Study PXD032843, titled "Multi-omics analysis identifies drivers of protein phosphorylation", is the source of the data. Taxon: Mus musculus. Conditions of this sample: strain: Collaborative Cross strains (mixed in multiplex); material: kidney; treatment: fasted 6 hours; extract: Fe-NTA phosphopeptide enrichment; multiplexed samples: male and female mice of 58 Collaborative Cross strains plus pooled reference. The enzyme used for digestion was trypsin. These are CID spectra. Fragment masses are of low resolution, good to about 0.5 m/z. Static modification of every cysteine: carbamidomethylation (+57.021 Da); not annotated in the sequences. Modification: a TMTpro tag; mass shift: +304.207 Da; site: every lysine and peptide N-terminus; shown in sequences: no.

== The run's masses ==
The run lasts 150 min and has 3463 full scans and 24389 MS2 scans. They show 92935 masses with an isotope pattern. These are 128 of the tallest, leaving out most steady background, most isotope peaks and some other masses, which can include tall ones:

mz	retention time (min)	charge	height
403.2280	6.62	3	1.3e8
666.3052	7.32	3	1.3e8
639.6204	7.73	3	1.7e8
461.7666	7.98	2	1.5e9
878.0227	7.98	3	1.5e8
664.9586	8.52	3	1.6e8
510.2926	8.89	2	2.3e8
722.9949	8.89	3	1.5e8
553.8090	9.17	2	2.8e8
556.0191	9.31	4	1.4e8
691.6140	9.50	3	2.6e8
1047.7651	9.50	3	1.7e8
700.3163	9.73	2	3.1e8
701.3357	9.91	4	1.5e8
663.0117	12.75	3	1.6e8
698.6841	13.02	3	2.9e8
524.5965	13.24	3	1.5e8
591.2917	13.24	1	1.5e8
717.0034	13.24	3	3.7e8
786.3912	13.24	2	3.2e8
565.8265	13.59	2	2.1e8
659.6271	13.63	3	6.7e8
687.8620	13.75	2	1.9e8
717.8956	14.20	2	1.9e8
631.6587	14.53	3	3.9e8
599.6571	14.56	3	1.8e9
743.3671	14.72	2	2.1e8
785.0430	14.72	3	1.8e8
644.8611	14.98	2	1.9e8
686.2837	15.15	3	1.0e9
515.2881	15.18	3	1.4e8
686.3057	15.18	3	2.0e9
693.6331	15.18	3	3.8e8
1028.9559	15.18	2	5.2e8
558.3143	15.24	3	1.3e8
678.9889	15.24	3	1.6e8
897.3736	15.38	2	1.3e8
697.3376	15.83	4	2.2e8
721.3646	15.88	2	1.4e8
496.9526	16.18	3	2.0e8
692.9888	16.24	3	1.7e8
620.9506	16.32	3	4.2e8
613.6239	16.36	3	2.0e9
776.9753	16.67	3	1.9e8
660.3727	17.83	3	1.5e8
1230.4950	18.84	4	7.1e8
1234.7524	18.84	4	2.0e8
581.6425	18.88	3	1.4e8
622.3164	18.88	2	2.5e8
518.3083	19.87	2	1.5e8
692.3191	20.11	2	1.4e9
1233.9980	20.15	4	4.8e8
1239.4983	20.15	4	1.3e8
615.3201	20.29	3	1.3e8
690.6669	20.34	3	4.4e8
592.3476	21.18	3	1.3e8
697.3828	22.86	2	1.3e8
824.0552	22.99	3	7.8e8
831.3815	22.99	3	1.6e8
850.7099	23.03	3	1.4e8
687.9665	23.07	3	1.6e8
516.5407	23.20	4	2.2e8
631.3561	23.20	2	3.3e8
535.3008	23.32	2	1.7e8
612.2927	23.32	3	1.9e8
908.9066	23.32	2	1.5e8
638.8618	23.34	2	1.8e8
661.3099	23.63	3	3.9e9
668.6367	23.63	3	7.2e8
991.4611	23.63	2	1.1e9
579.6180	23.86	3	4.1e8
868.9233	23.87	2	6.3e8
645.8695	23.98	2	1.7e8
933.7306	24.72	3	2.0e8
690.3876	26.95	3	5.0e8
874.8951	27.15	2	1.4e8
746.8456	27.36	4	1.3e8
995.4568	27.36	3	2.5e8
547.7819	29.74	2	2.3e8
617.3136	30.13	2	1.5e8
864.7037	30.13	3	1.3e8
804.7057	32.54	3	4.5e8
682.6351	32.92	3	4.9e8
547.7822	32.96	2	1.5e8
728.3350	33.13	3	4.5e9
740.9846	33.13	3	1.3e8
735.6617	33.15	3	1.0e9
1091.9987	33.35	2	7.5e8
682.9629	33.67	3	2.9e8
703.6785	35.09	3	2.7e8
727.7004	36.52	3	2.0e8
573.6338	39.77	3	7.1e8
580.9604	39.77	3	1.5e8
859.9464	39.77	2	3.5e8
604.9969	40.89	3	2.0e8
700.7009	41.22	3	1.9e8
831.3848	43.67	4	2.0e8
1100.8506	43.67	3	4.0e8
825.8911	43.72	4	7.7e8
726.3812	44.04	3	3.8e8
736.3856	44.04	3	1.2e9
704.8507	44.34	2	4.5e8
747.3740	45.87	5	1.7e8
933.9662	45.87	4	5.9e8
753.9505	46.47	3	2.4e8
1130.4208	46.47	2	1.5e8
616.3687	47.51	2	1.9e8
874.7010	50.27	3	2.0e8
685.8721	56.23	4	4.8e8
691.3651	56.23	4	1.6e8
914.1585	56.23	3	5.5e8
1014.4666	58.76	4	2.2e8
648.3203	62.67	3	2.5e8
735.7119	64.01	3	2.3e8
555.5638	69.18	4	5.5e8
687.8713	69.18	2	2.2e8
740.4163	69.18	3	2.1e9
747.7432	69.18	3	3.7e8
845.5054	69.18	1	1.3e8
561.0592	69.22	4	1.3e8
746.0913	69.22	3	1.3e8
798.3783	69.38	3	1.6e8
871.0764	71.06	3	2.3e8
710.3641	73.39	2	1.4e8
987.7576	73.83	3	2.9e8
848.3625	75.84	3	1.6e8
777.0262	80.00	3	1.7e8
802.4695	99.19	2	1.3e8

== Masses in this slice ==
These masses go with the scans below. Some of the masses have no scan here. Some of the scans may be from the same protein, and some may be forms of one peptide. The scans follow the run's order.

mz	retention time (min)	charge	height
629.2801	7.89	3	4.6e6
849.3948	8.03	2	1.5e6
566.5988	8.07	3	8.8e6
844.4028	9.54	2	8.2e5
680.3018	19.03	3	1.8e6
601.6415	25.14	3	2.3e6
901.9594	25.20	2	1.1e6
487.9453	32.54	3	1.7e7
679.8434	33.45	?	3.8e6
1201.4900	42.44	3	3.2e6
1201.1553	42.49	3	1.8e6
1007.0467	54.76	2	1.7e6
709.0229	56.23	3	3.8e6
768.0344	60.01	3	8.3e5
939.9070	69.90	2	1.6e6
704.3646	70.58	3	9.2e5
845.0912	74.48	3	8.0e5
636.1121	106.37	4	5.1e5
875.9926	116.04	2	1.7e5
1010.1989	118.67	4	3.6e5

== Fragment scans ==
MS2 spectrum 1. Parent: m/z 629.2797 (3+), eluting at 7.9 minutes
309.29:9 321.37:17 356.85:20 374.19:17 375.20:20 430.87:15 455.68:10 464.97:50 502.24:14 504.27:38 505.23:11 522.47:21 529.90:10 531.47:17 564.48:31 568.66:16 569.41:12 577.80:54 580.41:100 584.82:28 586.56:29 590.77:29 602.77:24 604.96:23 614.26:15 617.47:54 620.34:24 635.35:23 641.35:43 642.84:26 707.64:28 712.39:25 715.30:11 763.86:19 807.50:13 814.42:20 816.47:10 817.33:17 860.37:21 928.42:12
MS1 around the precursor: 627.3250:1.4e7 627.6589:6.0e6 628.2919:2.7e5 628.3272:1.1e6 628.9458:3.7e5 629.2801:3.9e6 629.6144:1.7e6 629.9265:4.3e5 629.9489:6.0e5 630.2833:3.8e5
Proposed peptide: S(+79.97)QDQDSEAHELSR - 99%
From: Zinc finger CCCH domain-containing protein 18 (Zc3h18, Q0P678)
Identified fragments: 375.20 [y3] | 504.27 [y4] | 641.35 [y5] | 321.37 [y5++] | 712.39 [y6] | 356.85 [y6++] | 928.42 [y8] | 464.97 [y8++] | 522.47 [y9++] | 586.56 [y10++] | 715.30 [b3] | 502.24 [b2-H3PO4] | 617.47 [b3-H3PO4] | 860.37 [b5-H3PO4] | 614.26 [b8-H2O++] | 642.84 [b9-H3PO4++] | 763.86 [b11-H3PO4++] | 807.50 [b12-H3PO4++] | 707.64 [b10-H3PO4++ or y12++] | 505.23 [y4 M+1]

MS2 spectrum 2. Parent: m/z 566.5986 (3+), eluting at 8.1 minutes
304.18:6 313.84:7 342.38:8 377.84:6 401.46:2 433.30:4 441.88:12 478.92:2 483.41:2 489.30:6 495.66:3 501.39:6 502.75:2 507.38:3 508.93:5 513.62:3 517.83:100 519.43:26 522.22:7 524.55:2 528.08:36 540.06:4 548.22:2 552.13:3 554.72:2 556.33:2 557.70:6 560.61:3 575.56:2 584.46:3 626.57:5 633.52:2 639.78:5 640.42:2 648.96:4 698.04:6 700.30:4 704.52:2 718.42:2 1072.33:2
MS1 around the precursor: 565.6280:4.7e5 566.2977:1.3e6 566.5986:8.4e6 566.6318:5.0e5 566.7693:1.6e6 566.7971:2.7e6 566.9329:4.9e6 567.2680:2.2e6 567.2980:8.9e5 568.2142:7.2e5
Proposed peptide: ALHGAQT(+79.97)SDEER - 50%; else ALHGAQTS(+79.97)DEER - 45%
These differ only in where the modification sits.
From: SRA stem-loop-interacting RNA-binding protein, mitochondrial (Slirp, Q9D8T7)
Identified fragments under the best match: 304.18 [y2] | 433.30 [y3] | 548.22 [y4] | 1072.33 [y9] | 489.30 [b2] | 626.57 [b3] | 313.84 [b3++] | 342.38 [b4++] | 377.84 [b5++] | 633.52 [b9++] | 698.04 [b10++] | 718.42 [y6-H3PO4] | 556.33 [y10-H3PO4++] | 483.41 [b7-H3PO4++] | 584.46 [b9-H3PO4++] | 648.96 [b10-H3PO4++] | 441.88 [b6++ or y11+++] | 528.08 [y9-H2O++ or y9-NH3++]

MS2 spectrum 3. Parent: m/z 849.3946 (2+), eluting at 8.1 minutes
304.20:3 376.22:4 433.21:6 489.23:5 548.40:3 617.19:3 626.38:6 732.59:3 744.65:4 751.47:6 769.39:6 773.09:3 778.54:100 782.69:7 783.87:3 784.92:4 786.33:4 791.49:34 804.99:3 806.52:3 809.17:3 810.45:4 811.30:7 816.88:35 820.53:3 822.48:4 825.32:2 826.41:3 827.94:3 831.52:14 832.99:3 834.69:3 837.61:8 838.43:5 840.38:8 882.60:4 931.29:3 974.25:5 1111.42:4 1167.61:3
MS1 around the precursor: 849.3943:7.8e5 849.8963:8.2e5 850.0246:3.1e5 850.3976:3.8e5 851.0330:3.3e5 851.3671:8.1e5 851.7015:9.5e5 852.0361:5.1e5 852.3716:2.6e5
Proposed peptide: ALHGAQTS(+79.97)DEER - 70%; else ALHGAQT(+79.97)SDEER - 15%
These differ only in where the modification sits.
From: SRA stem-loop-interacting RNA-binding protein, mitochondrial (Slirp, Q9D8T7)
Identified fragments under the best match: 304.20 [y2] | 433.21 [y3] | 376.22 [b1] | 489.23 [b2] | 626.38 [b3] | 882.60 [b6] | 617.19 [y5-H3PO4] | 1111.42 [y10-H3PO4] | 1167.61 [b9-H3PO4] | 840.38 [p-H2O++]

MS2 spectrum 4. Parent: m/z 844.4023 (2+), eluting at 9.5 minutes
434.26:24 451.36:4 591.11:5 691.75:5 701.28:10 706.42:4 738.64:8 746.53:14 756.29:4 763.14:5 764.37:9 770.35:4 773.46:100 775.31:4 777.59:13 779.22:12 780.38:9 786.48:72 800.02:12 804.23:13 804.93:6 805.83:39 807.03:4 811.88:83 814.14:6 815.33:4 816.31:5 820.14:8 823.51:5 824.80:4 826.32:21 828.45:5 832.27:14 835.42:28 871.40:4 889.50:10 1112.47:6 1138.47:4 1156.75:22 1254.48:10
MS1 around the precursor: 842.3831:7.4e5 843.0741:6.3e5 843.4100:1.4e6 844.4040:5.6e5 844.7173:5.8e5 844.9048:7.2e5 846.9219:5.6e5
Proposed peptide: EPSTTS(+79.97)GGGQLNR - 40%; else EPST(+79.97)TSGGGQLNR - 20%; else EPS(+79.97)TTSGGGQLNR - 15%; else EPSTT(+79.97)SGGGQLNR - 10%
These differ only in where the modification sits.
From: RAB11-binding protein RELCH (Relch, Q148V7)
Identified fragments under the best match: 1254.48 [y12] | 434.26 [b1] | 820.14 [b5] | 770.35 [y8-H3PO4] | 871.40 [y9-H3PO4] | 1156.75 [y12-H3PO4] | 889.50 [b6-H3PO4] | 701.28 [y7 or b4-H2O] | 835.42 [p-H2O++]

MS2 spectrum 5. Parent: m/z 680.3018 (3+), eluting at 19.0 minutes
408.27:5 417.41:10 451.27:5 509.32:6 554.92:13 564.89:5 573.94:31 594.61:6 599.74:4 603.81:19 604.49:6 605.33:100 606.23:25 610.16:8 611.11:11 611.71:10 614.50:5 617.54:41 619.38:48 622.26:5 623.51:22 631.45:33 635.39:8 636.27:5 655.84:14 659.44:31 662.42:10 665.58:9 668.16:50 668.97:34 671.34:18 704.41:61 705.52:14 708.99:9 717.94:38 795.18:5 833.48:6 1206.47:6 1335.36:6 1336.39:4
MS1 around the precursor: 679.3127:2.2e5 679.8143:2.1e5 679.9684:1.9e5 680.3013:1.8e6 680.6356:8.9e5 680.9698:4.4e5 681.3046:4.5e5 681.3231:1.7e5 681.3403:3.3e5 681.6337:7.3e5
Proposed peptide: no confident match

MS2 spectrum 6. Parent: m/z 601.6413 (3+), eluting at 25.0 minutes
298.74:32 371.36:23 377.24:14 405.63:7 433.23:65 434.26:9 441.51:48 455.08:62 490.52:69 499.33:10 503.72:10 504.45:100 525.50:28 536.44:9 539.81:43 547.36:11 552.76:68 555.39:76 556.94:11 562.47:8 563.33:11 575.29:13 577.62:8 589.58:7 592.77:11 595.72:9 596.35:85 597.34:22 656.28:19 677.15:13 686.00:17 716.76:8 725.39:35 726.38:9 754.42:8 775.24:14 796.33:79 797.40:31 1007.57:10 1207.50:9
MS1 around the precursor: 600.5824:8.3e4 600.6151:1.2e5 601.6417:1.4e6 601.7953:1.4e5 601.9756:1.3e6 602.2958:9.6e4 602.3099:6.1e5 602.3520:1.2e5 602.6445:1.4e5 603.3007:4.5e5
Proposed peptide: QPGS(+79.97)PGVAEPGAPVR - 99%
From: Solute carrier family 35 (UDP-N-acetylglucosamine (UDP-GlcNAc) transporter), member 3 (Slc35a3, E9Q3V2)
Identified fragments: 371.36 [y3] | 499.33 [y5] | 596.35 [y6] | 298.74 [y6++] | 725.39 [y7] | 796.33 [y8] | 525.50 [y11++] | 686.00 [y14++] | 433.23 [b1] | 754.42 [b4] | 1007.57 [b7] | 504.45 [b7++] | 539.81 [b8++] | 1207.50 [b9] | 656.28 [b4-H3PO4] | 405.63 [b6-H3PO4++] | 555.39 [b9-H3PO4++] | 716.76 [b12++ or b13-H3PO4++] | 434.26 [b1 M+1] | 597.34 [y6 M+1] | 797.40 [y8 M+1]

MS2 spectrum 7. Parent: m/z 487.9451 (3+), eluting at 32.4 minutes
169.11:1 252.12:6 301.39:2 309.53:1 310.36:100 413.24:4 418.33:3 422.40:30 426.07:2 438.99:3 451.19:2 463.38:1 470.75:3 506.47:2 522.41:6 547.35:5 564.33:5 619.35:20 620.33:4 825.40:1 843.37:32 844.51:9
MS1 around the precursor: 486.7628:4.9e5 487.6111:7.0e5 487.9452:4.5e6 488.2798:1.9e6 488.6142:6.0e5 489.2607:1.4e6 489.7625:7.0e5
Proposed peptide: LEADYDK - 40%; else LSLEPS(+79.97)K - 10%; else LSIEPS(+79.97)K - 10%
Identified fragments under the best match: 451.19 [y1] | 422.40 [y4++] | 418.33 [b1] | 547.35 [b2] | 506.47 [b6++]

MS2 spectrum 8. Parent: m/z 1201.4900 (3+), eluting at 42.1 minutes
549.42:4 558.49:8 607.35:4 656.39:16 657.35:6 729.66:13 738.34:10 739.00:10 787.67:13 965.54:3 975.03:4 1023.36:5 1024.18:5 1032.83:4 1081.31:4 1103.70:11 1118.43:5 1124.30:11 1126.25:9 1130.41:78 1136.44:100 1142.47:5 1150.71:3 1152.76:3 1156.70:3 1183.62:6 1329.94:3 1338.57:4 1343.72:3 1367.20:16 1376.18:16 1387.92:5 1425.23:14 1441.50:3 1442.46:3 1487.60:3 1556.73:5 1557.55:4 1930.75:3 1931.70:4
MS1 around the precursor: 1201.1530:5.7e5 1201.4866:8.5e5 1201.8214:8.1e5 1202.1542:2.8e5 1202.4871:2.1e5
Proposed peptide: GPAGS(+79.97)PCEEGDDVEEDGTS(+79.97)DLRDEASSVTR selected as M+1 - 25%; else GPAGS(+79.97)PCEEGDDVEEDGTSDLRDEAS(+79.97)SVTR selected as M+1 - 20%; else GPAGS(+79.97)PCEEGDDVEEDGTSDLRDEASS(+79.97)VTR selected as M+1 - 20%; else GPAGS(+79.97)PCEEGDDVEEDGT(+79.97)SDLRDEASSVTR selected as M+1 - 10%
These differ only in where the modification sits.
From: Zinc finger CCCH domain-containing protein 18 (Zc3h18, Q0P678), if the peptide is right
Identified fragments under the best match: 549.42 [y5] | 787.67 [y14++] | 1023.36 [y18++] | 1376.18 [y24++] | 1441.50 [b11] | 738.34 [y14-H3PO4++] | 1130.41 [y20-NH3++] | 1367.20 [y24-H2O++] | 1487.60 [y27-H3PO4++] | 656.39 [b5-H3PO4] | 1343.72 [b11-H3PO4] | 1930.75 [b16-H3PO4] | 657.35 [b5-H3PO4 M+1] | 1931.70 [b16-H3PO4 M+1]

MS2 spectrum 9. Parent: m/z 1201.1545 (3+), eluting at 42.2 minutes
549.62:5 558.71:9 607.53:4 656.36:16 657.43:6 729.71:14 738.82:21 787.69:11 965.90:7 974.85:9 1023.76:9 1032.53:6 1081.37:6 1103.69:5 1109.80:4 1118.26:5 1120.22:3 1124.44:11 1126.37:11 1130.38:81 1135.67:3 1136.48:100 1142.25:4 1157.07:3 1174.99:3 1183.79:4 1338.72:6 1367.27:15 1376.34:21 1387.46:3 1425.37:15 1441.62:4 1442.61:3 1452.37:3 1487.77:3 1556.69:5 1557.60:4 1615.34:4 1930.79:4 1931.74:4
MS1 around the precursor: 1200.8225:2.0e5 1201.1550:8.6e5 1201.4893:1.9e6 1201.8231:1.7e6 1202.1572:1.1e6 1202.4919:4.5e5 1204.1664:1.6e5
Proposed peptide: GPAGS(+79.97)PCEEGDDVEEDGTS(+79.97)DLRDEASSVTR - 25%; else GPAGS(+79.97)PCEEGDDVEEDGTSDLRDEAS(+79.97)SVTR - 20%; else GPAGS(+79.97)PCEEGDDVEEDGTSDLRDEASS(+79.97)VTR - 20%; else GPAGS(+79.97)PCEEGDDVEEDGT(+79.97)SDLRDEASSVTR - 15%
These differ only in where the modification sits.
From: Zinc finger CCCH domain-containing protein 18 (Zc3h18, Q0P678), if the peptide is right
Identified fragments under the best match: 787.69 [y14++] | 1023.76 [y18++] | 1376.34 [y24++] | 1441.62 [b11] | 738.82 [y14-H3PO4++] | 974.85 [y18-H3PO4++] | 1130.38 [y20-NH3++] | 1118.26 [y21-H3PO4++] | 1367.27 [y24-H2O++] | 1487.77 [y27-H3PO4++] | 656.36 [b5-H3PO4] | 1930.79 [b16-H3PO4] | 965.90 [b16-H3PO4++] | 657.43 [b5-H3PO4 M+1] | 1931.74 [b16-H3PO4 M+1]

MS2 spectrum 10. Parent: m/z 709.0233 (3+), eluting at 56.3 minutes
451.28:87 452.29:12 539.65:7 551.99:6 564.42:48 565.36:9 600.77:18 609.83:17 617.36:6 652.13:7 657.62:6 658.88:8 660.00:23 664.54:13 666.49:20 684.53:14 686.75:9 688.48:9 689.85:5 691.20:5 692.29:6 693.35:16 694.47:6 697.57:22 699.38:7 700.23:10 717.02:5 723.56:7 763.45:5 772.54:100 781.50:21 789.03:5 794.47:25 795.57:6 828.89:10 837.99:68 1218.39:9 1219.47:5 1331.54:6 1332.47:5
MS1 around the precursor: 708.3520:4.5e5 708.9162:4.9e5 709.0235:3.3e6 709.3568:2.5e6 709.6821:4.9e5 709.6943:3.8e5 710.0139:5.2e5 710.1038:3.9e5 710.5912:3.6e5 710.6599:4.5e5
Proposed peptide: SGSSS(+79.97)PDSEITELK - 45%; else SGSSSPDS(+79.97)EITELK - 20%; else SGSS(+79.97)SPDSEITELK - 15%; else SGS(+79.97)SSPDSEITELK - 10%
These differ only in where the modification sits.
From: CTP synthase 1 (Ctps1, P70698)
Identified fragments under the best match: 451.28 [y1] | 564.42 [y2] | 693.35 [y3] | 794.47 [y4] | 1218.39 [b9] | 609.83 [b9++] | 1331.54 [b10] | 666.49 [b10++] | 717.02 [b11++] | 781.50 [b12++] | 837.99 [b13++] | 692.29 [b5-H3PO4] | 600.77 [b9-H2O++] | 617.36 [b10-H3PO4++] | 772.54 [b12-H2O++] | 789.03 [b13-H3PO4++] | 828.89 [b13-H2O++] | 452.29 [y1 M+1] | 565.36 [y2 M+1] | 694.47 [y3 M+1] | 1219.47 [b9 M+1] | 1332.47 [b10 M+1]

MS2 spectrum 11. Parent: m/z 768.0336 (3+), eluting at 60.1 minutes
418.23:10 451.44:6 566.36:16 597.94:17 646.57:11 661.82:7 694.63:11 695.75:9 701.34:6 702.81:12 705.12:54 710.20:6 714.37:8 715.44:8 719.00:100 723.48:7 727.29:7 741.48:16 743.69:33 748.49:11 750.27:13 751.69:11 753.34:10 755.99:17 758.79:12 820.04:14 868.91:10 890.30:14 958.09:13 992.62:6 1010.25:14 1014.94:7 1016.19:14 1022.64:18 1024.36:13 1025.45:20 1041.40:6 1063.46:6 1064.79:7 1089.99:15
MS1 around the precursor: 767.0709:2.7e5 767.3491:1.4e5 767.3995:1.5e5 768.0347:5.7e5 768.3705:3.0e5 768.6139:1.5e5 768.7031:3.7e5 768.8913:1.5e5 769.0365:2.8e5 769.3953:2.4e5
Proposed peptide: KCS(+79.97)LDISEDFEDR - 65%; else KCSLDIS(+79.97)EDFEDR - 25%
These differ only in where the modification sits.
From: Protein mono-ADP-ribosyltransferase PARP4 (Parp4, E9PYK3)
Identified fragments under the best match: 566.36 [y4] | 1010.25 [y8] | 868.91 [b9++] | 597.94 [b5-H3PO4++] | 820.04 [b9-H3PO4++] | 958.09 [b11-H3PO4++]

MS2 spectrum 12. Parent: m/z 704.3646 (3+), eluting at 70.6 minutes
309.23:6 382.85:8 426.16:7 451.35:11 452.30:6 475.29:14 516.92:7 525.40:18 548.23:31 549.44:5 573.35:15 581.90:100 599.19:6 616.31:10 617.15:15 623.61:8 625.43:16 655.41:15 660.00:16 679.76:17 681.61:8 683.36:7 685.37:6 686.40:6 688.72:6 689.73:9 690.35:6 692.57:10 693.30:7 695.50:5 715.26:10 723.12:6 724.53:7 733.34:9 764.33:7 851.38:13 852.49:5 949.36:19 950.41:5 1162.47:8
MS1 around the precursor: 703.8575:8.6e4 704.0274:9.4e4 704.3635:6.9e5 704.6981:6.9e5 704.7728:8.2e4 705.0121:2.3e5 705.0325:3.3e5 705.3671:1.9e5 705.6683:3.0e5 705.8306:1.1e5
Proposed peptide: FSQGPNNISFS(+79.97)PK - 99%
From: Protein mono-ADP-ribosyltransferase PARP4 (Parp4, E9PYK3)
Identified fragments: 451.35 [y1] | 548.23 [y2] | 715.26 [y3] | 949.36 [y5] | 475.29 [y5++] | 723.12 [y10++] | 724.53 [b4] | 525.40 [b7++] | 1162.47 [b8] | 581.90 [b8++] | 625.43 [b9++] | 309.23 [y3-H3PO4++] | 764.33 [y4-H3PO4] | 382.85 [y4-H3PO4++] | 851.38 [y5-H3PO4] | 426.16 [y5-H3PO4++] | 685.37 [y9-H2O++] | 616.31 [b9-H2O++] | 689.73 [b10-H2O++] | 733.34 [b11-H3PO4++] | 852.49 [y5-H3PO4 M+1] | 950.41 [y5 M+1]

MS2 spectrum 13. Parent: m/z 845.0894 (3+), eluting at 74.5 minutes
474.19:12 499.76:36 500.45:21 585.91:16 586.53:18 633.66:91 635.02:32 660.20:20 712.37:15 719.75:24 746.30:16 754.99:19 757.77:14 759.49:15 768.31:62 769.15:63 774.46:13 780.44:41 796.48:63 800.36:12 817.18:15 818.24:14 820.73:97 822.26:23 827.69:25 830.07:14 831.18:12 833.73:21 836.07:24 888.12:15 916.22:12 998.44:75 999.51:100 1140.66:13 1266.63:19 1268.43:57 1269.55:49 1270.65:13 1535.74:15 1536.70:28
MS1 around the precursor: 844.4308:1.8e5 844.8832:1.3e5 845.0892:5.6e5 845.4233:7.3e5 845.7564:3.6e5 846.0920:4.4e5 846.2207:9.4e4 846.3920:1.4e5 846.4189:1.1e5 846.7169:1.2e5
Proposed peptide: QSGT(+79.97)PPGMGAPGIPGASIVGGAGGR - 60%; else QS(+79.97)GTPPGMGAPGIPGASIVGGAGGR - 30%
These differ only in where the modification sits.
From: RAB11-binding protein RELCH (Relch, Q148V7)
Identified fragments under the best match: 474.19 [y6] | 998.44 [y12] | 499.76 [y12++] | 633.66 [y15++] | 1140.66 [b8] | 1268.43 [b10] | 635.02 [b10++] | 1535.74 [b13] | 768.31 [b13++] | 817.18 [b14++] | 719.75 [b13-H3PO4++] | 759.49 [b13-H2O++] | 796.48 [b15-H3PO4++] | 1269.55 [b10 M+1]

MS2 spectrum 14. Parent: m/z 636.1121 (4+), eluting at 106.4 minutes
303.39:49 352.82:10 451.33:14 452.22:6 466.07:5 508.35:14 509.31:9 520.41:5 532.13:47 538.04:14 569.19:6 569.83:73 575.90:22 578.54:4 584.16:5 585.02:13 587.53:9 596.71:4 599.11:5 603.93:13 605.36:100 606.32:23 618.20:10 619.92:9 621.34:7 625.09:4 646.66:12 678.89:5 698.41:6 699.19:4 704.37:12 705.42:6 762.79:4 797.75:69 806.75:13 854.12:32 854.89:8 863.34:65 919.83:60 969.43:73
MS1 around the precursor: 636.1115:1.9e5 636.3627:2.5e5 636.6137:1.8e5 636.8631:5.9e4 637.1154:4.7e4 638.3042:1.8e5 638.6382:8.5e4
Proposed peptide: RGS(+79.97)ALGIGAVEESLIVPGK - 80%; else RGSALGIGAVEES(+79.97)LIVPGK - 15%
These differ only in where the modification sits.
From: Rap1 GTPase-activating protein (Rap1gap, A2ALS7)
Identified fragments under the best match: 451.33 [y1] | 508.35 [y2] | 605.36 [y3] | 303.39 [y3++] | 704.37 [y4] | 352.82 [y4++] | 466.07 [y6++] | 520.41 [b7++] | 584.16 [b9++] | 698.41 [b11++] | 762.79 [b12++] | 806.75 [b13++] | 863.34 [b14++] | 969.43 [b16++] | 678.89 [y10-H2O++] | 585.02 [b10-H3PO4++] | 854.12 [b14-H2O++] | 587.53 [b3-H3PO4 or y3-H2O] | 919.83 [b15++ or b16-H3PO4++] | 452.22 [y1 M+1] | 606.32 [y3 M+1] | 705.42 [y4 M+1]

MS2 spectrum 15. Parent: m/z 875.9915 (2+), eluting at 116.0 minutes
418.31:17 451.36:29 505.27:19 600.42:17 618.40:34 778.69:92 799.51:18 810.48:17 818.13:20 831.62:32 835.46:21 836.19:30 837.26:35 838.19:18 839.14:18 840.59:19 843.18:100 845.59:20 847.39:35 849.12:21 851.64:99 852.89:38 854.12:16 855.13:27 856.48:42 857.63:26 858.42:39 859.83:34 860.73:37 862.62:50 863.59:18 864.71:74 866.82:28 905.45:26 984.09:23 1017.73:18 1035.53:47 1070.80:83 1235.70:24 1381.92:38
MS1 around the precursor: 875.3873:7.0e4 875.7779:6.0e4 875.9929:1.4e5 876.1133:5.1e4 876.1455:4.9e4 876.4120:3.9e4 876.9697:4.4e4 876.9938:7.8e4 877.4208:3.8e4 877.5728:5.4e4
Proposed peptide: LSLPGLLSQVS(+79.97)PR - 65%; else LSLPGLLS(+79.97)QVSPR - 25%
These differ only in where the modification sits.
From: Alsin (Als2, Q920R0)
Identified fragments under the best match: 418.31 [b1] | 505.27 [b2] | 618.40 [b3] | 1035.53 [y10-H3PO4] | 1235.70 [y12-H3PO4] | 600.42 [b3-H2O] | 1381.92 [b11-H3PO4] | 866.82 [p-H2O++]

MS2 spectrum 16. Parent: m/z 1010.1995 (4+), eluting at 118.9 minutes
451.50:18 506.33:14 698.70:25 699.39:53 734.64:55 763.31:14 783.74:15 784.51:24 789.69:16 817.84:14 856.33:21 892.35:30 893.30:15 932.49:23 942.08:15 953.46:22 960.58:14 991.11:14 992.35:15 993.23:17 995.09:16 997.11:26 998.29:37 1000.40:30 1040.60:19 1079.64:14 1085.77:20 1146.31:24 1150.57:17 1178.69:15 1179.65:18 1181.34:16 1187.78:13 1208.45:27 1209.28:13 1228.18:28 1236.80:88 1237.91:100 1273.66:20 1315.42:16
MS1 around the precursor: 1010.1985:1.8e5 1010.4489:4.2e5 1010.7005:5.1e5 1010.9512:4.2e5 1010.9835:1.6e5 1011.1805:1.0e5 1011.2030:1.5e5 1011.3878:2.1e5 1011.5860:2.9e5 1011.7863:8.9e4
Proposed peptide: AEEEECENDGVGGSLLCSYGTPPDS(+79.97)PGNLLSFPR - 55%; else AEEEECENDGVGGSLLCSYGT(+79.97)PPDSPGNLLSFPR - 15%; else AEEEECENDGVGGSLLCSYGTPPDSPGNLLS(+79.97)FPR - 5%
These differ only in where the modification sits.
From: Phosphatidylinositol 5-phosphate 4-kinase type-2 beta (Pip4k2b, Q80XI4), if the peptide is right
Identified fragments under the best match: 506.33 [y4] | 1000.40 [y9] | 817.84 [y15++] | 1079.64 [y19++] | 1179.65 [y21++] | 1208.45 [y22++] | 1236.80 [y23++] | 763.31 [b4] | 892.35 [b5] | 1181.34 [b7] | 734.64 [b10++] | 1150.57 [y10-NH3] | 1187.78 [y23-H3PO4++] | 893.30 [b5 M+1]

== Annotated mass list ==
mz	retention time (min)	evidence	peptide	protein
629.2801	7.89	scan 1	S(+79.97)QDQDSEAHELSR	Zc3h18
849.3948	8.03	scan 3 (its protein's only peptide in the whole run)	ALHGAQTS(+79.97)DEER (site uncertain)	Slirp (rests on one peptide)
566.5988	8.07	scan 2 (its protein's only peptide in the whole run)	ALHGAQT(+79.97)SDEER (site uncertain)	Slirp (rests on one peptide)
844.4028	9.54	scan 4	EPSTTS(+79.97)GGGQLNR (site uncertain)	Relch
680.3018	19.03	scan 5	unlabelled	-
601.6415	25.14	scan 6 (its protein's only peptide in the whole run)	QPGS(+79.97)PGVAEPGAPVR	Slc35a3 (rests on one peptide)
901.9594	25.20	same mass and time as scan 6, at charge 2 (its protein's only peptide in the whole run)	QPGS(+79.97)PGVAEPGAPVR	Slc35a3 (rests on one peptide)
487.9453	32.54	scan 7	LEADYDK (only a guess)	-
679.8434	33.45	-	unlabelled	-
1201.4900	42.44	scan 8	GPAGS(+79.97)PCEEGDDVEEDGTS(+79.97)DLRDEASSVTR selected as M+1 (only a guess)	Zc3h18, if the peptide is right
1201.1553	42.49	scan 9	GPAGS(+79.97)PCEEGDDVEEDGTS(+79.97)DLRDEASSVTR (only a guess)	Zc3h18, if the peptide is right
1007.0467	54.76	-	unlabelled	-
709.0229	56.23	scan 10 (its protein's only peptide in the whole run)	SGSSS(+79.97)PDSEITELK (site uncertain)	Ctps1 (rests on one peptide)
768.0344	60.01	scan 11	KCS(+79.97)LDISEDFEDR (site uncertain)	Parp4
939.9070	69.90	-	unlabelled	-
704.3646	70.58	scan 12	FSQGPNNISFS(+79.97)PK	Parp4
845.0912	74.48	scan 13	QSGT(+79.97)PPGMGAPGIPGASIVGGAGGR (site uncertain)	Relch
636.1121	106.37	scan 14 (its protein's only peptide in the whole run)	RGS(+79.97)ALGIGAVEESLIVPGK (site uncertain)	Rap1gap (rests on one peptide)
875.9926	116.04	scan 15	LSLPGLLSQVS(+79.97)PR (site uncertain)	Als2
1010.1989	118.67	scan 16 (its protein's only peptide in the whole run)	AEEEECENDGVGGSLLCSYGTPPDS(+79.97)PGNLLSFPR (uncertain)	Pip4k2b, if the peptide is right (rests on one peptide)

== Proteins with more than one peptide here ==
- Scans 4 and 13: 2 peptides of RAB11-binding protein RELCH (Relch, Q148V7). These scans cover residues 140-177 of its 1216 residues.
- Scans 11 and 12: 2 peptides of Protein mono-ADP-ribosyltransferase PARP4 (Parp4, E9PYK3). These scans cover residues 1264-1276 and 1673-1685 of its 1969 residues.